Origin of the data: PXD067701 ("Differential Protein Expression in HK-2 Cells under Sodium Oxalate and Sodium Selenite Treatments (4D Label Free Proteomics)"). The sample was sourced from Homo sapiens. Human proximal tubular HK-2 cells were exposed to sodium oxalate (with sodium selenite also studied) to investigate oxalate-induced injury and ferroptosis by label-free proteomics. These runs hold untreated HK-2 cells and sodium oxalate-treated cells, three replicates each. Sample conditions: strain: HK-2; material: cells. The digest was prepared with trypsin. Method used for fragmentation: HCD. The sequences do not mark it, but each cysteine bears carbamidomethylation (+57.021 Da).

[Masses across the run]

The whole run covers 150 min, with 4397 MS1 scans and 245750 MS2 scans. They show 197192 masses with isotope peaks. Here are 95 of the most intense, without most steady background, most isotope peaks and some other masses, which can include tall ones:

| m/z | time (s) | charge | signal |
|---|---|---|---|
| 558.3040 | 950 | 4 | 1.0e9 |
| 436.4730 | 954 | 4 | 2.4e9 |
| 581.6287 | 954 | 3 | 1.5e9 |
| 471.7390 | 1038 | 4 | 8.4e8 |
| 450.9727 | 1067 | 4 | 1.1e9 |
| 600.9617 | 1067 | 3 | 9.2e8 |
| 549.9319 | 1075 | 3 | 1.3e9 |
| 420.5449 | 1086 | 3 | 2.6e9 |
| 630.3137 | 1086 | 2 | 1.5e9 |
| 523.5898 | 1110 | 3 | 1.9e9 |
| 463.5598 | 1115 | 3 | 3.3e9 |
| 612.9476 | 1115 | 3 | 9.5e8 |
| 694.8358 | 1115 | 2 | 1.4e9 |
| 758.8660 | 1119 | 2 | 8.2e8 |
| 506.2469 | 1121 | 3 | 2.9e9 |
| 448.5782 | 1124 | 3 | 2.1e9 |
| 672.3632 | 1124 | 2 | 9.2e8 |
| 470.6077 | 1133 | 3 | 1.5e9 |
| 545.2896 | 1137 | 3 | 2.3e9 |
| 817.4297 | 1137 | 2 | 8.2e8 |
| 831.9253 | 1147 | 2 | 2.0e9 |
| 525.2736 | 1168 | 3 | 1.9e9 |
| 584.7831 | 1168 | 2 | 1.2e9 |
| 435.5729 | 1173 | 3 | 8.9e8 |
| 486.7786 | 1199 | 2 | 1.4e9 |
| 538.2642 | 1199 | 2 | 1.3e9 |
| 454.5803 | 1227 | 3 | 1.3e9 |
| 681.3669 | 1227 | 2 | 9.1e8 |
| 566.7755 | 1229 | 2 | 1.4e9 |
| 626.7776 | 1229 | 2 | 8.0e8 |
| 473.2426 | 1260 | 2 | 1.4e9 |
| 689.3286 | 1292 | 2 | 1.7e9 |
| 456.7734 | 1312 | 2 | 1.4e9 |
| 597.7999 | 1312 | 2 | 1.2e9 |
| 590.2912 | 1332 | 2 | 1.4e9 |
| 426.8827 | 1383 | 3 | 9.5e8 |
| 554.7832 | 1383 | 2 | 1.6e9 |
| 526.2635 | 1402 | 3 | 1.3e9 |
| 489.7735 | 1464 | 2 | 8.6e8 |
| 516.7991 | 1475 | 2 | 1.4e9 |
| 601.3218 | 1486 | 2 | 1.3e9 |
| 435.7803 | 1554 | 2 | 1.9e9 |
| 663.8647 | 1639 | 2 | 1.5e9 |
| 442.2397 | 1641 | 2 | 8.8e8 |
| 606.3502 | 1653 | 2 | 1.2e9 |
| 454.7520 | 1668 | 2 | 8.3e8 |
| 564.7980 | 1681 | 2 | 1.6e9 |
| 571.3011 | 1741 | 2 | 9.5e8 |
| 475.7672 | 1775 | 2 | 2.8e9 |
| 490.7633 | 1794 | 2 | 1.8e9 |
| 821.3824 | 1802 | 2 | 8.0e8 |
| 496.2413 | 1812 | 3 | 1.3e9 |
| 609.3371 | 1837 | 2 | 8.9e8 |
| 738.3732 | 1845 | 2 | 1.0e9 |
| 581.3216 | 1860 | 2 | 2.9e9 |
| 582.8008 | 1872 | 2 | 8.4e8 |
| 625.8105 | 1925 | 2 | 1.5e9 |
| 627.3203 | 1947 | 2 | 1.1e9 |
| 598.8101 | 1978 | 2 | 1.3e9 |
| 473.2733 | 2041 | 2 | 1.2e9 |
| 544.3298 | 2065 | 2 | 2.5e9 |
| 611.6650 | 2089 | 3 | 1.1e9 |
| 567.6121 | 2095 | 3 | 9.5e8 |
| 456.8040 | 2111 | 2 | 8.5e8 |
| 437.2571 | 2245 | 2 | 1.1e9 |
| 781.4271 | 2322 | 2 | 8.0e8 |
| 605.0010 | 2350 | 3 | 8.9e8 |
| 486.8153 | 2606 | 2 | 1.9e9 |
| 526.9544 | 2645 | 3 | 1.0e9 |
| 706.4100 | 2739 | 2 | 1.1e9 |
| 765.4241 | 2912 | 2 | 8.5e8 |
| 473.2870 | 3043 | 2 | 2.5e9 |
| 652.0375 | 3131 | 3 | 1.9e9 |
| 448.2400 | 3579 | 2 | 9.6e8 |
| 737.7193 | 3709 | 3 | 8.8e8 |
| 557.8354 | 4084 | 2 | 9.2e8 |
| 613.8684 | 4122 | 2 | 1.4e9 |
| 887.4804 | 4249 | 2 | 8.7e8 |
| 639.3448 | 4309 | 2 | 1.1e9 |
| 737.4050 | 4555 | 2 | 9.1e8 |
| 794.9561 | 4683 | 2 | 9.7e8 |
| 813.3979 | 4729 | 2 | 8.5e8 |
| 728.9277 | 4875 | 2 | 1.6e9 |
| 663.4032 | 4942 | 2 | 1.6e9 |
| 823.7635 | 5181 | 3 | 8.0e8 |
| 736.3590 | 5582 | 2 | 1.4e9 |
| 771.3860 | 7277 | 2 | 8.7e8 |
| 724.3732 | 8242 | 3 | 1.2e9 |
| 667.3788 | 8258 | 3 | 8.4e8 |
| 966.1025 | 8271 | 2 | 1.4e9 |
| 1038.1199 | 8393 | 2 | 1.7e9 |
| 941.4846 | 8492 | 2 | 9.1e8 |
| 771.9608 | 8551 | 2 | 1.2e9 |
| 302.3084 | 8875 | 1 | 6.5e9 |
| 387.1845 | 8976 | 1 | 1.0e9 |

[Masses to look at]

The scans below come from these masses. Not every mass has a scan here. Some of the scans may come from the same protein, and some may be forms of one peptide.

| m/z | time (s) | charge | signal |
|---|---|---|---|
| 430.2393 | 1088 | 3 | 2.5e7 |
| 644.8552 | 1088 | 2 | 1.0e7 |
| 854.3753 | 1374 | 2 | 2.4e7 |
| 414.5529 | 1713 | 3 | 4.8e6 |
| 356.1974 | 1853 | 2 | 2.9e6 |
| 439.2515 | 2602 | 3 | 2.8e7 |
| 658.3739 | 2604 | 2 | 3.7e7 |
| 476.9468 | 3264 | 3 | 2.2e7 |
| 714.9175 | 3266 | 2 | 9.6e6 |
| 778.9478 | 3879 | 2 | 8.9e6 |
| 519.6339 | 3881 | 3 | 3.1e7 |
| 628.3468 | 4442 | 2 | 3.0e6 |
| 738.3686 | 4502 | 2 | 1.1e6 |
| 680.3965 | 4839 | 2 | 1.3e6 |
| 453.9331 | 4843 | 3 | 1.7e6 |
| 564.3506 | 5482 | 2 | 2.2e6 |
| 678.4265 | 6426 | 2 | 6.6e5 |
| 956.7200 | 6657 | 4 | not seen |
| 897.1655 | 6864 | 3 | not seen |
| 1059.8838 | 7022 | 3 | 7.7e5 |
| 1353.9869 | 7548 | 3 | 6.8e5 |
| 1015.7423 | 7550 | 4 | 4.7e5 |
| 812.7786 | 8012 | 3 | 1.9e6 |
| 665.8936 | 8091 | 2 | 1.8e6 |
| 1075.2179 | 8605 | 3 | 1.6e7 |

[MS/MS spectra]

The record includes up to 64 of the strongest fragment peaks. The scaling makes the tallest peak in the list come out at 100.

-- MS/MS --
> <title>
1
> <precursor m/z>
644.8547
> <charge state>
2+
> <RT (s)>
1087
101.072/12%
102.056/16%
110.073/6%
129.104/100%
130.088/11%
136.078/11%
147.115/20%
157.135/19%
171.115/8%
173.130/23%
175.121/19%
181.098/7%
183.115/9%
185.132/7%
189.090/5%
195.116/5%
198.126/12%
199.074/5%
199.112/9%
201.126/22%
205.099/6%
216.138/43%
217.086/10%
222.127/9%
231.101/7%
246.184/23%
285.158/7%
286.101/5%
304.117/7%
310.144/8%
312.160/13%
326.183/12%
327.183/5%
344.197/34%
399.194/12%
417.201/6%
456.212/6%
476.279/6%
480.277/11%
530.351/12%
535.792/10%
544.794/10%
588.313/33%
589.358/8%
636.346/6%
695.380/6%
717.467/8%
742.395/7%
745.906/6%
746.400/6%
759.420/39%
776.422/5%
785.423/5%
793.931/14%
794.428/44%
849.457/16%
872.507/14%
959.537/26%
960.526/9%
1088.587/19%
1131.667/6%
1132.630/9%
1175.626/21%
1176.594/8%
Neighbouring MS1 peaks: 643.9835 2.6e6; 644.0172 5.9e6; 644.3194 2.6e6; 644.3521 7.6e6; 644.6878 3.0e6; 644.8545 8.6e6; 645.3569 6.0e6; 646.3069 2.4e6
Annotated peaks:
101.07	imm Q
129.10	y1-H2O
130.09	y1-NH3
147.12	y1
173.13	a2
183.12	b2-H2O
201.13	b2
399.19	b4-H2O
417.20	b4
535.79	y10-H2O++
544.79	y10++
636.35	parent-NH3++
742.40	y7-NH3
759.42	y7
872.51	y8
1088.59	y10
Proposed sequence: TVTDIQGGDVRK (fairly high)

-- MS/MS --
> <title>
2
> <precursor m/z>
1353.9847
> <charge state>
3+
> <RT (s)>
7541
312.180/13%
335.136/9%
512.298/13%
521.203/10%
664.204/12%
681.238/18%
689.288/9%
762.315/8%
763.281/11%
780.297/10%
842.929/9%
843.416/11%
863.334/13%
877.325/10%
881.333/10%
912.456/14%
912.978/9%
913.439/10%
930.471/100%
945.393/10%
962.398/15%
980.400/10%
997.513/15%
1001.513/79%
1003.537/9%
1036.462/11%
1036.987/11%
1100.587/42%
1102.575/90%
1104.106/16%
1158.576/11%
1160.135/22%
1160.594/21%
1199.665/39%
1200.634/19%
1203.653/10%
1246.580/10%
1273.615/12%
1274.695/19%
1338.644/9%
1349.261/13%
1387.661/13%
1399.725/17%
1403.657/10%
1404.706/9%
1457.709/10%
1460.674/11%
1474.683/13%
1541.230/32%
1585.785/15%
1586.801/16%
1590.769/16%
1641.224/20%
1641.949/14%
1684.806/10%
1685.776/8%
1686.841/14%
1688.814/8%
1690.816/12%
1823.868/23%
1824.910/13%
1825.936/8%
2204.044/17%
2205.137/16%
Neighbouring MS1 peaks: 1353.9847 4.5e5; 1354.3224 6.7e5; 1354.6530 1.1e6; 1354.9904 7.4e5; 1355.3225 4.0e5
Annotated peaks:
335.14	YGN internal
521.20	b5
664.20	b6-NH3
681.24	b6
763.28	b7-NH3
780.30	b7
863.33	b8-H2O
881.33	b8
912.46	y17++
913.44	y8-NH3
930.47	y8
962.40	b9-H2O
980.40	b9
997.51	y19++
1001.51	y9
1100.59	y10
1102.58	y21++
1686.84	y16
Proposed sequence: DAYGNCVTVCNMENLDPLGIHTGESIVVAPSQTLNDR (fairly high)

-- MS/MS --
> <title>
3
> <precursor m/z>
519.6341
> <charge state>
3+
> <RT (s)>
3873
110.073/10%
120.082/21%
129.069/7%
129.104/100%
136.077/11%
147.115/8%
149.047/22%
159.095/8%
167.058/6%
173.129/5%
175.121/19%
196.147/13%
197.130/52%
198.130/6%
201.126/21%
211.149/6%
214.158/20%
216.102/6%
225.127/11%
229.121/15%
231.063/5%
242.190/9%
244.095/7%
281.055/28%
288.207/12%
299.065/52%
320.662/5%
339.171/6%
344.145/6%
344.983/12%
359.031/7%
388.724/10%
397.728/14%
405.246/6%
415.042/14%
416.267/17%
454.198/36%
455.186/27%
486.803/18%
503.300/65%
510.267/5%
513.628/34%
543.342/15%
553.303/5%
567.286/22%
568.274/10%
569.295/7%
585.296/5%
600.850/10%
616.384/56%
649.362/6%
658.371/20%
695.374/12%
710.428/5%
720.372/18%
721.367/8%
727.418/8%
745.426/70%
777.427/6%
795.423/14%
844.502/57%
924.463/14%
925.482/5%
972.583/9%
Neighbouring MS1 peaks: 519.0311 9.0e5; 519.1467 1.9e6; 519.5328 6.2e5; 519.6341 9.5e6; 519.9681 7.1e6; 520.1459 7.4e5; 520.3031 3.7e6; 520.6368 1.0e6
Annotated peaks:
173.13	LS-CO internal
175.12	y1
201.13	LS internal
214.16	a2
216.10	SQ internal
225.13	b2-NH3
229.12	LD internal
231.06	DD internal
242.19	LK internal
288.21	y2
339.17	b3-H2O
397.73	b7-H2O++
416.27	y3
454.20	b4-H2O
455.19	b4-NH3
486.80	y8++
503.30	y4
513.63	parent-H2O+++
543.34	y9++
567.29	b5-H2O
568.27	b5-NH3
585.30	b5
600.85	y10++
616.38	y5
649.36	y11-H2O++
658.37	y11++
695.37	b6-H2O
727.42	y6-H2O
745.43	y6
795.42	b7-NH3
844.50	y7
924.46	b8-NH3
972.58	y8
Proposed sequence: QLDDLKVELSQLR (high)

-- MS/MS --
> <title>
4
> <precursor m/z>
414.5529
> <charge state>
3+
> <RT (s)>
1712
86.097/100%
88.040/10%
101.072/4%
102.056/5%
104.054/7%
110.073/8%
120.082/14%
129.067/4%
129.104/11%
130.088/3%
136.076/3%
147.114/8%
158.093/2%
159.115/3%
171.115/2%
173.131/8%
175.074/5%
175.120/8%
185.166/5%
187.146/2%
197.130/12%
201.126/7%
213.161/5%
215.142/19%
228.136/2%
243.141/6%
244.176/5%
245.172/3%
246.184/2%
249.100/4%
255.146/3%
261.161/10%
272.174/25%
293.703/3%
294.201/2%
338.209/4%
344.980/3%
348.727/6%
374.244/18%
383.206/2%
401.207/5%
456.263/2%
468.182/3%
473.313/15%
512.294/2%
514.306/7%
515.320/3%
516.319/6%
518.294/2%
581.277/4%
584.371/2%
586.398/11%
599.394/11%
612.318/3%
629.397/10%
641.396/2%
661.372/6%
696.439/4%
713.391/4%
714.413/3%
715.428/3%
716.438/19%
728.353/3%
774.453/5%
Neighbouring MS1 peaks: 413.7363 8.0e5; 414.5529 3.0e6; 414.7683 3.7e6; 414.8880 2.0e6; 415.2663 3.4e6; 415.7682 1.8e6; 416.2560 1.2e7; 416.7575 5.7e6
Annotated peaks:
86.10	imm L/I
88.04	a1
101.07	imm Q
102.06	imm E
110.07	imm H
120.08	imm F
158.09	y1-NH3
175.07	a2
175.12	y1
255.15	y2-NH3
261.16	LF internal
272.17	y2
374.24	LFI internal
383.21	y3-H2O
401.21	y3
456.26	y7++
468.18	b4
514.31	y4
581.28	b5
661.37	y5
728.35	b6
774.45	y6
Proposed sequence: DSQHLFIEPR (high)

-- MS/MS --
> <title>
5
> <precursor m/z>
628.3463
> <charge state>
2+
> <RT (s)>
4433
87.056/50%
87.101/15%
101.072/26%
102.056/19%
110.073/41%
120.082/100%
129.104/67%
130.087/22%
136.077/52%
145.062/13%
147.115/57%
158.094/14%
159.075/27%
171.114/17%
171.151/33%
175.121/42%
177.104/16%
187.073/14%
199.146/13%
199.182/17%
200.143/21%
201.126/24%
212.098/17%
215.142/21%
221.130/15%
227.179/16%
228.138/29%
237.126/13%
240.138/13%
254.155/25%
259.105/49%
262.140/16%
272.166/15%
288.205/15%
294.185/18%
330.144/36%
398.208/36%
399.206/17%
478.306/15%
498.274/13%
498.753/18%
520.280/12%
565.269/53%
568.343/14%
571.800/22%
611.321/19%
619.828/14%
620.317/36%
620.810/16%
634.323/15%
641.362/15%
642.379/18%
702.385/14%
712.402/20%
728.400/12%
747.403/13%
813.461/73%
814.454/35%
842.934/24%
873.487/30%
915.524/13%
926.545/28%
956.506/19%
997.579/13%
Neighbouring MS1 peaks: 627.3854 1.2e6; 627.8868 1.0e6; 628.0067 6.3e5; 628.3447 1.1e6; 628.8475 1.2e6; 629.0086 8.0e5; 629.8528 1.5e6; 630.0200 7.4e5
Annotated peaks:
87.06	imm N
120.08	imm F
129.10	y1-H2O
130.09	y1-NH3
136.08	imm Y
145.06	b2
147.12	y1
259.11	b3
294.19	y2
330.14	b4
478.31	y4
619.83	parent-NH3++
641.36	y5
712.40	y6
813.46	y7
926.55	y8
997.58	y9
Proposed sequence: SGNALTAYALFK (high)

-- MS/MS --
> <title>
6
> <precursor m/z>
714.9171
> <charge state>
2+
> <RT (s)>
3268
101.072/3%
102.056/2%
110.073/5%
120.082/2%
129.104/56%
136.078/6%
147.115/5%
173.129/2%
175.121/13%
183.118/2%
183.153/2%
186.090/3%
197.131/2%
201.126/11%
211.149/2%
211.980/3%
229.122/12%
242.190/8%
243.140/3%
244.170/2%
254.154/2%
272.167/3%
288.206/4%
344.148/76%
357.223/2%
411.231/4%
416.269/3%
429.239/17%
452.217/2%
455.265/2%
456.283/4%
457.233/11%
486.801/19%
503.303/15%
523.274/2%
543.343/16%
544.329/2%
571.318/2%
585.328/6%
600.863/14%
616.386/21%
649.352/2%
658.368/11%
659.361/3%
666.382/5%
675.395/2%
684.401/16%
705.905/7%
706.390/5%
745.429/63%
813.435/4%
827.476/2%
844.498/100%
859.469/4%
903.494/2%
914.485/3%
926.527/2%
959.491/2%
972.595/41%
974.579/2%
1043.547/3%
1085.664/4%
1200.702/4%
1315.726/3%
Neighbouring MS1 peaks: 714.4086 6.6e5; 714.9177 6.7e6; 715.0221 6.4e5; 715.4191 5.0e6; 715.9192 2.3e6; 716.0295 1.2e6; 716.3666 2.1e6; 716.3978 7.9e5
Against scan 3, the neutral mass is about 128.06 Da lighter. Shared peaks include scan 3's y5, y6, y7, y8, y8++, y9++, y10++ and y11++. Moved by the same mass: scan 3's b5 to 457.23 (b4 here).
Annotated peaks:
101.07	imm Q
102.06	imm E
175.12	y1
201.13	a2
229.12	b2
242.19	LK internal
288.21	y2
344.15	b3
416.27	y3
429.24	a4
457.23	b4
486.80	y8++
503.30	y4
543.34	y9++
571.32	b10++
585.33	b5
600.86	y10++
616.39	y5
649.35	y11-H2O++
658.37	y11++
666.38	b6-H2O
684.40	b6
705.91	parent-H2O++
706.39	parent-NH3++
745.43	y6
813.44	b7
827.48	y7-NH3
844.50	y7
926.53	b8
972.60	y8
1085.66	y9
1200.70	y10
1315.73	y11
Proposed sequence: LDDLKVELSQLR (high)

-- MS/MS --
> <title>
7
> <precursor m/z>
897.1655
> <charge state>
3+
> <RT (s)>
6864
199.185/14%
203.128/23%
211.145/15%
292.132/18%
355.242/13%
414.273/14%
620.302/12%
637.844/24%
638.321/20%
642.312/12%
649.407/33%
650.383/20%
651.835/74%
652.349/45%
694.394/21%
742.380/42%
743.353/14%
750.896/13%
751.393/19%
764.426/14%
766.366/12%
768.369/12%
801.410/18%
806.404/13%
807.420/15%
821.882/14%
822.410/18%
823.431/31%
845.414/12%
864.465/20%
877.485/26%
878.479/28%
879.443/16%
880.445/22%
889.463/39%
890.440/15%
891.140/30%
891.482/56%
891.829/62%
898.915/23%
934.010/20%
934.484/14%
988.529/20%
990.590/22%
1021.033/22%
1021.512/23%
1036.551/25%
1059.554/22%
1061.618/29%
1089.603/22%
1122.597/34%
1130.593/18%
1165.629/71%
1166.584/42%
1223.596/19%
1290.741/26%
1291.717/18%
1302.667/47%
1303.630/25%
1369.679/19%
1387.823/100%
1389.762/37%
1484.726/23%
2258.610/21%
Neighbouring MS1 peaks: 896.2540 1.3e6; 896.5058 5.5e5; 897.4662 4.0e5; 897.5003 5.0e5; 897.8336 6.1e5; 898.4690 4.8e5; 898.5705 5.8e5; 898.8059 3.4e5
Annotated peaks:
649.41	y5
651.84	b13++
694.39	y12++
742.38	b15-NH3++
750.90	b15++
751.39	b15++ isotope
764.43	y6
806.40	b8-NH3
823.43	b8
891.14	parent-H2O+++
891.48	parent-NH3+++
934.01	y17++
990.59	y8
1021.03	b20++
1036.55	b11
1061.62	y9
1290.74	y11
1302.67	b13
Proposed sequence: RPVINAGDGVGEHPTQALLDIFTIR (fairly high)

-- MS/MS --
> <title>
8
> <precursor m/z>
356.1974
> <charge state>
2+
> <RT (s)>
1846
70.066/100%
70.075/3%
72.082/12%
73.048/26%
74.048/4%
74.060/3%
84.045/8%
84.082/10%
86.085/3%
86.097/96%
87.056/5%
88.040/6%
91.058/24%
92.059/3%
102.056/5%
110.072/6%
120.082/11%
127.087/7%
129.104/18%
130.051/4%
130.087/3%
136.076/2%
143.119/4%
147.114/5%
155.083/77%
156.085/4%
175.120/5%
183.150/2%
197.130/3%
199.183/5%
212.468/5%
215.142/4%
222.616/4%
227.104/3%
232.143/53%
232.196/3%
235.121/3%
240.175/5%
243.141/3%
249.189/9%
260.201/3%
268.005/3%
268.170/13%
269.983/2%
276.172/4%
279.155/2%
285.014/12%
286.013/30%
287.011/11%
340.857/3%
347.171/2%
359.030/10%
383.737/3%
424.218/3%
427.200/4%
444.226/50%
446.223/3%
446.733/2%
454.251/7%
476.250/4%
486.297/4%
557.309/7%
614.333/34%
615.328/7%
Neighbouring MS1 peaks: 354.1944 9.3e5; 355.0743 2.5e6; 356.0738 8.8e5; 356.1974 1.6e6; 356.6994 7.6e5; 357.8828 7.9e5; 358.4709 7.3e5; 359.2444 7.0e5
Annotated peaks:
70.07	imm P
86.10	imm L/I
88.04	imm D
127.09	a2
155.08	b2
156.09	b2 isotope
175.12	y1
222.62	y4++
232.14	y2
240.18	a3
268.17	b3
347.17	y3
427.20	y4-NH3
444.23	y4
557.31	y5
614.33	y6
Proposed sequence: PGLPDGR (high)

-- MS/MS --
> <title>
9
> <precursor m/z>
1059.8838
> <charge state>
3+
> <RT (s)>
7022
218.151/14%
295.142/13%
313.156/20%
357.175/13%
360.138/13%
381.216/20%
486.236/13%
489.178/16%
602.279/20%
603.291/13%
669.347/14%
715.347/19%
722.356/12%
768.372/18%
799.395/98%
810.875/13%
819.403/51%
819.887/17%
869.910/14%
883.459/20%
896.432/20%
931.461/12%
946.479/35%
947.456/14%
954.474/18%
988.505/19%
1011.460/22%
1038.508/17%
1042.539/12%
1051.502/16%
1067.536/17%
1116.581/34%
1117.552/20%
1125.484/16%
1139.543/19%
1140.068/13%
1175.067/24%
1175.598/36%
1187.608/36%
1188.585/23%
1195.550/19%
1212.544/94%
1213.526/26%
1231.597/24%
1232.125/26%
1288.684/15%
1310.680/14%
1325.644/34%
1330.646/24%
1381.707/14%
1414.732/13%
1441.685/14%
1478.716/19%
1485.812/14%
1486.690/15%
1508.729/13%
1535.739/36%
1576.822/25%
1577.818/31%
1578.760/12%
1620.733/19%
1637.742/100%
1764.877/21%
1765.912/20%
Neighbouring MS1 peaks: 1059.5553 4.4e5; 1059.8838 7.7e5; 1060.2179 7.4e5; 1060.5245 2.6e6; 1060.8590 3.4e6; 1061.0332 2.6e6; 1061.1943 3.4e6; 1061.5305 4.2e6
Annotated peaks:
360.14	b3
489.18	b4
715.35	b6
799.40	y7-H2O
819.40	y14++
883.46	y16++
954.47	y8
1140.07	y20++
1175.60	y21++
1232.13	y22++
1288.68	y23++
1765.91	y16
Proposed sequence: CAQELLLANNWVGAQEALQ(+0.98)LHESLQGQR (very low); CAQELLLANNWVGAQ(+0.98)EALQLHESLQGQR (very low)

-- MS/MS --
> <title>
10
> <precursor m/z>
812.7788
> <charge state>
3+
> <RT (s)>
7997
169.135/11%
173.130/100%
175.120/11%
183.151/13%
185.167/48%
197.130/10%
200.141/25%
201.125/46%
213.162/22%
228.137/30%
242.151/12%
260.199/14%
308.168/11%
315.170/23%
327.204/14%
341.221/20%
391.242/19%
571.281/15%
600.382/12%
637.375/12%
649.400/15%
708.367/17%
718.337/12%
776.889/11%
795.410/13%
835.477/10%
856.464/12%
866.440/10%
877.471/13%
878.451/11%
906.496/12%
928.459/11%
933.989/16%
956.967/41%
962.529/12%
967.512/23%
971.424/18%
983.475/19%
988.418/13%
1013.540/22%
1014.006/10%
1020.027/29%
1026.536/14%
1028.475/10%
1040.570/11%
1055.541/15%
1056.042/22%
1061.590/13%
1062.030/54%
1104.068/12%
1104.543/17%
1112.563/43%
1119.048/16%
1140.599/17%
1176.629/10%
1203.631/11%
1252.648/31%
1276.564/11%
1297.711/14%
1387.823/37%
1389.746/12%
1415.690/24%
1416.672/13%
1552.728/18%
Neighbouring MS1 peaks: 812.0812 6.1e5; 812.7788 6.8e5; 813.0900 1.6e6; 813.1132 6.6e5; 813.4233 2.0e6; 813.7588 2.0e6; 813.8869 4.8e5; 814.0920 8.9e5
Annotated peaks:
175.12	y1
185.17	a2
213.16	b2
327.20	b3
649.40	y5
708.37	b8-H2O
933.99	y17++
1020.03	y19++
1055.54	y20++
1056.04	y20++ isotope
1104.07	y21-NH3++
1112.56	y21++
Proposed sequence: VINAGDGVGEHPTQALLDIFTIR (medium)

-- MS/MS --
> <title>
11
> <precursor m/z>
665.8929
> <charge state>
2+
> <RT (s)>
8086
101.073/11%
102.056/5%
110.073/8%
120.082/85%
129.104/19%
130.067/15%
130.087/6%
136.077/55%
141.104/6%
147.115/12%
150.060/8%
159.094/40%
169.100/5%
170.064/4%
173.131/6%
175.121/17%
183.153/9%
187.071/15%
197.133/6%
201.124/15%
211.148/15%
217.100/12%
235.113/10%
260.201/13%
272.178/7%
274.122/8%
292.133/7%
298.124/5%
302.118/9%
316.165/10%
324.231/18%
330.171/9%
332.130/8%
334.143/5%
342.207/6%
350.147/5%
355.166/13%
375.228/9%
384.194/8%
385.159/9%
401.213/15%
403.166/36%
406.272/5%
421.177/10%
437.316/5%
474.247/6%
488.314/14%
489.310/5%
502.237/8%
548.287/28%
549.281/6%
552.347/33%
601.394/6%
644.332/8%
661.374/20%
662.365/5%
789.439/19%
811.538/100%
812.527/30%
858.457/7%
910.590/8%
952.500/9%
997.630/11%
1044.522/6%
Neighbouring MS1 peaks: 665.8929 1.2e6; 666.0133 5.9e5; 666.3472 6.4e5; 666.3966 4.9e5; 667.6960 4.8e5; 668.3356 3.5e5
Annotated peaks:
120.08	imm F
129.10	y1-H2O
130.09	y1-NH3
147.12	y1
187.07	b2
260.20	y2
324.23	PLI internal
334.14	b3
342.21	IID internal
375.23	y3
403.17	b4-H2O
406.27	y7++
421.18	b4
437.32	PLII internal
488.31	y4
502.24	b5-H2O
552.35	PLIID internal
601.39	y5
811.54	y7
997.63	y9
Proposed sequence: ADFSVPLIIDIK (high)

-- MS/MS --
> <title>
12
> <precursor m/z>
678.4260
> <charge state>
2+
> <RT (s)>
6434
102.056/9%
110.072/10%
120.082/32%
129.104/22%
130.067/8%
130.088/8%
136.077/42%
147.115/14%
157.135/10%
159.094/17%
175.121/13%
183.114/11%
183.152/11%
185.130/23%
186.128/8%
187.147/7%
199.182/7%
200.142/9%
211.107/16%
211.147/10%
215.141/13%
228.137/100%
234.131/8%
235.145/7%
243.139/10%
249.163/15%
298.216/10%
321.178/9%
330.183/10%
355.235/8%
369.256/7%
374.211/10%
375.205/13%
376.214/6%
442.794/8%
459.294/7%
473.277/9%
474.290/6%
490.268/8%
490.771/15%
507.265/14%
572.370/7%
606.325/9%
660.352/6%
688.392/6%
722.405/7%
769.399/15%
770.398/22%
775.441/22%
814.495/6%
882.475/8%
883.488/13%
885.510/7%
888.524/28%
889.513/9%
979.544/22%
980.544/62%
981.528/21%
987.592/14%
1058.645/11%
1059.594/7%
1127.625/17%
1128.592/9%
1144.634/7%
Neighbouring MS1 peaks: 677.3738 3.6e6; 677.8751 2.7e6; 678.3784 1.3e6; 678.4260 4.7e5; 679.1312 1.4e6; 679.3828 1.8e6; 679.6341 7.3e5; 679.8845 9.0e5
Annotated peaks:
102.06	imm E
157.14	a2
175.12	y1
185.13	b2
298.22	b3
369.26	b4
775.44	y7
888.52	y8
987.59	y9
1058.65	y10
Proposed sequence: IALAVLSTELAVR (fairly high)

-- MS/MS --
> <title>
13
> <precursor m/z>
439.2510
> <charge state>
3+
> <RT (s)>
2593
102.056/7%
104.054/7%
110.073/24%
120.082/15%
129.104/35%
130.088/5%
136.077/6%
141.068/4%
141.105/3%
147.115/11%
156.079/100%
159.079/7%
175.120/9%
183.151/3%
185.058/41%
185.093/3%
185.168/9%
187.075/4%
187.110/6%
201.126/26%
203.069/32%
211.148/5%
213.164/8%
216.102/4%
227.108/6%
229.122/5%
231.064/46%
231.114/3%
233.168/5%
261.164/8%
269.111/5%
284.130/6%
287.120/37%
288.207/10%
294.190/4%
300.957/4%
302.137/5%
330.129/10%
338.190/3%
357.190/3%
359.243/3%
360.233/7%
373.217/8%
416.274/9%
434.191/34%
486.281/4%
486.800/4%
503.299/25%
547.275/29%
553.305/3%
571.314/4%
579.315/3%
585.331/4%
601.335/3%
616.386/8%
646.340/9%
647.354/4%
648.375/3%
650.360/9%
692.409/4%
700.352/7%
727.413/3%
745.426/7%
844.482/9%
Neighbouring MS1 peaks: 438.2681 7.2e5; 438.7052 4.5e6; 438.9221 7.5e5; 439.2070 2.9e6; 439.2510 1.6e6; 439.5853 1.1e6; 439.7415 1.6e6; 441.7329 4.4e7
Relative to scan 6, this peptide measures about 113.09 Da lighter. Shared peaks include that scan's y1, y2, y4, y5, y6 and y8++. Shifted by that mass: that scan's b3 to 231.06 (b2 here), b6 to 571.31 (b5 here), b7 to 700.35 (b6 here).
Annotated peaks:
102.06	imm E
175.12	y1
203.07	a2
231.06	b2
288.21	y2
373.22	y6++
486.80	y8++
503.30	y4
553.31	b5-H2O
571.31	b5
616.39	y5
700.35	b6
727.41	y6-H2O
745.43	y6
Proposed sequence: DDLKVELSQLR (high)

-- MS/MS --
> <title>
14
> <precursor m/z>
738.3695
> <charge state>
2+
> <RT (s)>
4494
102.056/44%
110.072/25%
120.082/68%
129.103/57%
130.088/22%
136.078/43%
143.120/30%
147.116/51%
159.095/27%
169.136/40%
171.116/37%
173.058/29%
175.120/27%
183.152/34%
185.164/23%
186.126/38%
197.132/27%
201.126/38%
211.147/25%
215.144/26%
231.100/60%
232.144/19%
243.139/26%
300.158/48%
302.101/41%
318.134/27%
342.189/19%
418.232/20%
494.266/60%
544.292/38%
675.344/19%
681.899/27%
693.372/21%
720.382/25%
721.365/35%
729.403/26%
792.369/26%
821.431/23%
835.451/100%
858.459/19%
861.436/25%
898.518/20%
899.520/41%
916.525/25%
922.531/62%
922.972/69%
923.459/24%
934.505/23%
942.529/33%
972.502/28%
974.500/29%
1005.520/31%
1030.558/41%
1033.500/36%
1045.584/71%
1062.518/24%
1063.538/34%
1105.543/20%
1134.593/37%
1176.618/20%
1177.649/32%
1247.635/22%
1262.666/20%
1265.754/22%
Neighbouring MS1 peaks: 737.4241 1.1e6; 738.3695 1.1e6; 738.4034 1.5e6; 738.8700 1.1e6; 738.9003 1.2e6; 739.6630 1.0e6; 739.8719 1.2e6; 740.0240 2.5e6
Annotated peaks:
102.06	imm E
129.10	y1-H2O
130.09	y1-NH3
136.08	imm Y
147.12	y1
173.06	b2
302.10	b3
342.19	LPM internal
418.23	y7++
494.27	y4
720.38	y6-H2O
721.37	y6-NH3
835.45	y7
1045.58	y9
Proposed sequence: DGEEPLPMLPSYK (high)

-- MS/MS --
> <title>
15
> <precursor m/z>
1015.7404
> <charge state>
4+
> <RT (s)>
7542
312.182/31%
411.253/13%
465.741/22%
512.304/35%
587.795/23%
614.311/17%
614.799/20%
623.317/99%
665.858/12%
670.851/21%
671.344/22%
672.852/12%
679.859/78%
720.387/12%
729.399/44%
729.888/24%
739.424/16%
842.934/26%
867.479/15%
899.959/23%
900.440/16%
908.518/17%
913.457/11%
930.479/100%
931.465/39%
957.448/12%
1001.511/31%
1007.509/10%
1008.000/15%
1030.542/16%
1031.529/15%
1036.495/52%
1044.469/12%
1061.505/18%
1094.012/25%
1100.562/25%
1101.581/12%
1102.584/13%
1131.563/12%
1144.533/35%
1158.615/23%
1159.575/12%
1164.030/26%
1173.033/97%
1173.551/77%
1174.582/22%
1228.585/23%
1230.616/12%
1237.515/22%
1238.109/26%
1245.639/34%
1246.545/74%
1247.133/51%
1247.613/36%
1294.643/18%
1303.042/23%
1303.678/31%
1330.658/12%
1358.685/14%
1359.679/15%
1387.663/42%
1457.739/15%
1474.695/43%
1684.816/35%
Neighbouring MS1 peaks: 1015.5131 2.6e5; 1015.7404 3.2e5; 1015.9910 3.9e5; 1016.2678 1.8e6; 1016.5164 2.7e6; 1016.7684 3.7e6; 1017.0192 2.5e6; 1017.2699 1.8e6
Same neutral mass as scan 2, at another charge and at about the same time. Shared peaks include that scan's y8, y9, y10 and y21++.
Annotated peaks:
465.74	y8++
913.46	y8-NH3
930.48	y8
1001.51	y9
1100.56	y10
1102.58	y21++
Proposed sequence: DAYGNCVTVCNMENLDPLGIHTGESIVVAPSQTLNDR (low)
Probable second peptide in the scan: QVFAENKDEIALVLFGTDGTDNPLSGGDQYQNITVHR (4+), giving y2 312.18, y3 411.25, y6 739.42, b9 1061.51, y9 1158.62, b10 1174.58, y11 1330.66

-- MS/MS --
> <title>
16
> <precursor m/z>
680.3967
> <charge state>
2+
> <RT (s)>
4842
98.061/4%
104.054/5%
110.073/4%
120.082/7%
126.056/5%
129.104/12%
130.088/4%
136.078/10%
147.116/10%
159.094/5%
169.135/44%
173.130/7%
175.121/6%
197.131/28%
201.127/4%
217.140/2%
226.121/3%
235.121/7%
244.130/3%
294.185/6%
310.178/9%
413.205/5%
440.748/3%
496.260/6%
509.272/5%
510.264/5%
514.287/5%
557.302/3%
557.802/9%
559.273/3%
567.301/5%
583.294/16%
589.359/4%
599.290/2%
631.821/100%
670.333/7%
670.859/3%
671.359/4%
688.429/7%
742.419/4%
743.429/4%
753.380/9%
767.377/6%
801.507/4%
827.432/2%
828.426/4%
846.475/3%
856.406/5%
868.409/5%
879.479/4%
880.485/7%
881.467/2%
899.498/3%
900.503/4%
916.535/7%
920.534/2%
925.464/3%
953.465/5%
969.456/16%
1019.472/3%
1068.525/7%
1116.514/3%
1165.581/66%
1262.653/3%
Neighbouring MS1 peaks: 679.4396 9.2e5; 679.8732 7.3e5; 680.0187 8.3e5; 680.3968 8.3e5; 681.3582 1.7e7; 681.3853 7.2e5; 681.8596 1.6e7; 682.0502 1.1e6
Annotated peaks:
104.05	imm M
173.13	a2
175.12	y1
201.13	b2
559.27	b5
589.36	y5
688.43	y6
801.51	y7
899.50	y8-NH3
916.54	y8
Proposed sequence: SLDKDIVALMVR (medium)

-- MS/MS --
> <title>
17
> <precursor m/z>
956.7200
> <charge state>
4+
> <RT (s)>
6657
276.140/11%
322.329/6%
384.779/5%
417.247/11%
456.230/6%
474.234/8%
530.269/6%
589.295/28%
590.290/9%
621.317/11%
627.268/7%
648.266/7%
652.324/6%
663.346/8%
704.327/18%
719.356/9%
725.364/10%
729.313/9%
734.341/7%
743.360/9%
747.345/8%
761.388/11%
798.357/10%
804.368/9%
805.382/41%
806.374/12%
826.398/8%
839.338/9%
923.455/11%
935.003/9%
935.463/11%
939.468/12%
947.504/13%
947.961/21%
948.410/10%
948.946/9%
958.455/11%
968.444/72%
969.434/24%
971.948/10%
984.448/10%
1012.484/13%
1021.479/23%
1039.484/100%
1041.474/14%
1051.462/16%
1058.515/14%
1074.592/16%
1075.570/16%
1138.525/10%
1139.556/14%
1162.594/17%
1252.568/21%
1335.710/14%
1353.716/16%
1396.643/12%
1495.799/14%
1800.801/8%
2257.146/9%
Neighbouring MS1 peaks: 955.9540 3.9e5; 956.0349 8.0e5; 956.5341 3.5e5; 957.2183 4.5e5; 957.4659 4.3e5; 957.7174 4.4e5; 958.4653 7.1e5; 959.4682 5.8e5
Annotated peaks:
276.14	b2
417.25	y3
456.23	PCVV internal
589.30	y5
704.33	y6
805.38	y7
968.44	y8
971.95	b16++
1012.48	b17-H2O++
1021.48	b17++
1039.48	y9
1138.53	y10
1252.57	y11
Proposed sequence: QFCQTVGYPCVVRPSYVLSGAAMNVAYTDGDLER (fairly high)

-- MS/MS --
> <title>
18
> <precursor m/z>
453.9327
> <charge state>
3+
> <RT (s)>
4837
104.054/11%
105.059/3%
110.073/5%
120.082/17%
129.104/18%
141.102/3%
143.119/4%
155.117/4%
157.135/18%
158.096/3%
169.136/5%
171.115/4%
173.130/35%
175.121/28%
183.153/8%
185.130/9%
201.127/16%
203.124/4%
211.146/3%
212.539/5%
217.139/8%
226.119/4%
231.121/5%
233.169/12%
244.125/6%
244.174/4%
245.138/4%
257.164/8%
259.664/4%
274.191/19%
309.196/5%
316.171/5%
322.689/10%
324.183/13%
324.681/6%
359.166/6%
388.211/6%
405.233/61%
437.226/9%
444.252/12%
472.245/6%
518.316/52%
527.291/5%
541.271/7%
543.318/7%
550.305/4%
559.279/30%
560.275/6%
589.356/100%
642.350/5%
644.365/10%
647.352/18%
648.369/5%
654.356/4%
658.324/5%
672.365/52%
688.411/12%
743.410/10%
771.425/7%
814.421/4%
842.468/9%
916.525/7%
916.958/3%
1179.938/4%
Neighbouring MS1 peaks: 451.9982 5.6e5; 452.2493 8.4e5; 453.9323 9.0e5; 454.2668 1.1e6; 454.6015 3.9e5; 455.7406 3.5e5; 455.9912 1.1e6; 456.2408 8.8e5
Annotated peaks:
104.05	imm M
105.06	imm M isotope
143.12	VA-CO internal
157.14	AL-CO internal
158.10	y1-NH3
171.12	VA internal
173.13	a2
175.12	y1
185.13	AL internal
201.13	b2
203.12	MV-CO internal
231.12	MV internal
257.16	y2-NH3
259.66	y4++
274.19	y2
316.17	ALM internal
388.21	y3-NH3
405.23	y3
444.25	b4
472.25	LDKD internal
518.32	y4
541.27	b5-H2O
559.28	b5
589.36	y5
644.37	a6
654.36	b6-H2O
672.37	b6
688.41	y6
771.43	b7
842.47	b8
916.53	y8
Proposed sequence: SLDKDIVALMVR (high)

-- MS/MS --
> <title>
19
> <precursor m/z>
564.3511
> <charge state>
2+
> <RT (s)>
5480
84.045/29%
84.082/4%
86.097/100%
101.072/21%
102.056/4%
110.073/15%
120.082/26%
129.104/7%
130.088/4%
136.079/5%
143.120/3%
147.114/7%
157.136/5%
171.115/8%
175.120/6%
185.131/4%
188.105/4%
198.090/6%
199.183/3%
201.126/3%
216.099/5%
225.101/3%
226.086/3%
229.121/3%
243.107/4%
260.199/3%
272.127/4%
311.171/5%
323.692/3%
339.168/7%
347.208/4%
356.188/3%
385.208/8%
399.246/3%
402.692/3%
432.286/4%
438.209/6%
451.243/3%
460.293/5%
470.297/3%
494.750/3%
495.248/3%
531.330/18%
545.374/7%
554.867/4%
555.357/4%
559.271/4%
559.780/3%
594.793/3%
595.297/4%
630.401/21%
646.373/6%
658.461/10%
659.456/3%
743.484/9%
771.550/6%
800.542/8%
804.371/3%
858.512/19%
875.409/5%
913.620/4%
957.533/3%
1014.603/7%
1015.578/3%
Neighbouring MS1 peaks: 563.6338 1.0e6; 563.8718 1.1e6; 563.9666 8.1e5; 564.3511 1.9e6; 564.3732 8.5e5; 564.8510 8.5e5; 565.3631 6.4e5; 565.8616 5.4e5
Annotated peaks:
86.10	imm L/I
143.12	a2
157.14	AL-CO internal
171.12	b2
175.12	y1
185.13	AL internal
201.13	DL-CO internal
229.12	DL internal
272.13	GVD internal
347.21	y3
385.21	b4
460.29	y4
531.33	y5
630.40	y6
743.48	y7
858.51	y8
1014.60	y10
Proposed sequence: LGVDLVALATR (high)

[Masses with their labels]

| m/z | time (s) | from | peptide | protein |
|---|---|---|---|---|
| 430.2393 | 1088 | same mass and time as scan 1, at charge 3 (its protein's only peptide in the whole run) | TVTDIQGGDVRK | XIRP2 (rests on one peptide) |
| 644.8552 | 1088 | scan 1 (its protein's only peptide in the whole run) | TVTDIQGGDVRK | XIRP2 (rests on one peptide) |
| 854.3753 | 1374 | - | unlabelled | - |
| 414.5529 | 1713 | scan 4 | DSQHLFIEPR | GEMIN5 |
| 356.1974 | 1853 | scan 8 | PGLPDGR | CAD |
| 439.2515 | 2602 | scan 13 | DDLKVELSQLR | RPL35 |
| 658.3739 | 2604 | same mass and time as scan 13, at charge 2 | DDLKVELSQLR | RPL35 |
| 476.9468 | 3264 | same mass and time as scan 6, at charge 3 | LDDLKVELSQLR | RPL35 |
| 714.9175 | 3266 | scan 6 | LDDLKVELSQLR | RPL35 |
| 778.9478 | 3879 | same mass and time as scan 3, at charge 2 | QLDDLKVELSQLR | RPL35 |
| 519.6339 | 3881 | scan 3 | QLDDLKVELSQLR | RPL35 |
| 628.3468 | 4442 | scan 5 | SGNALTAYALFK | FAM210A |
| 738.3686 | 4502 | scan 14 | DGEEPLPMLPSYK | TOP2A |
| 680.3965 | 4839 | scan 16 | SLDKDIVALMVR (uncertain) | TOP2A, if the peptide is right |
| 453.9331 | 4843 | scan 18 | SLDKDIVALMVR | TOP2A |
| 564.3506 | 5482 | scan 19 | LGVDLVALATR | CAD |
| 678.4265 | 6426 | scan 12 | IALAVLSTELAVR | CAD |
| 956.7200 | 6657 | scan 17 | QFCQTVGYPCVVRPSYVLSGAAMNVAYTDGDLER | CAD |
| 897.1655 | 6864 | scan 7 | RPVINAGDGVGEHPTQALLDIFTIR | CAD |
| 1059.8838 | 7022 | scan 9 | CAQELLLANNWVGAQEALQ(+0.98)LHESLQGQR (only a guess) | GEMIN5, if the peptide is right |
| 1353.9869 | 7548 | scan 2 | DAYGNCVTVCNMENLDPLGIHTGESIVVAPSQTLNDR | CAD |
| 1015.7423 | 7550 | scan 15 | DAYGNCVTVCNMENLDPLGIHTGESIVVAPSQTLNDR (uncertain) | CAD, if the peptide is right |
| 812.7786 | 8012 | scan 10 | VINAGDGVGEHPTQALLDIFTIR (uncertain) | CAD, if the peptide is right |
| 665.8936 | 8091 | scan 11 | ADFSVPLIIDIK | CAD |
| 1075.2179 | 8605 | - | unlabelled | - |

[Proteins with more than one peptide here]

- Scans 2, 7, 8, 11, 12, 17 and 19: 7 peptides of Multifunctional protein CAD (CAD, P27708). These scans cover residues 607-643, 876-888, 1076-1109, 1230-1240, 1420-1431, 1842-1848 and 2040-2064 of its 2225 residues. Scans 10 and 15 may belong here too.
- Scans 3, 6 and 13: 3 peptides of Large ribosomal subunit protein uL29 (RPL35, P42766). These scans cover residues 20-32 of its 123 residues.
- Scans 14 and 18: 2 peptides of DNA topoisomerase 2-alpha (TOP2A, P11388). These scans cover residues 230-241 and 881-893 of its 1531 residues. Scan 16 may belong here too.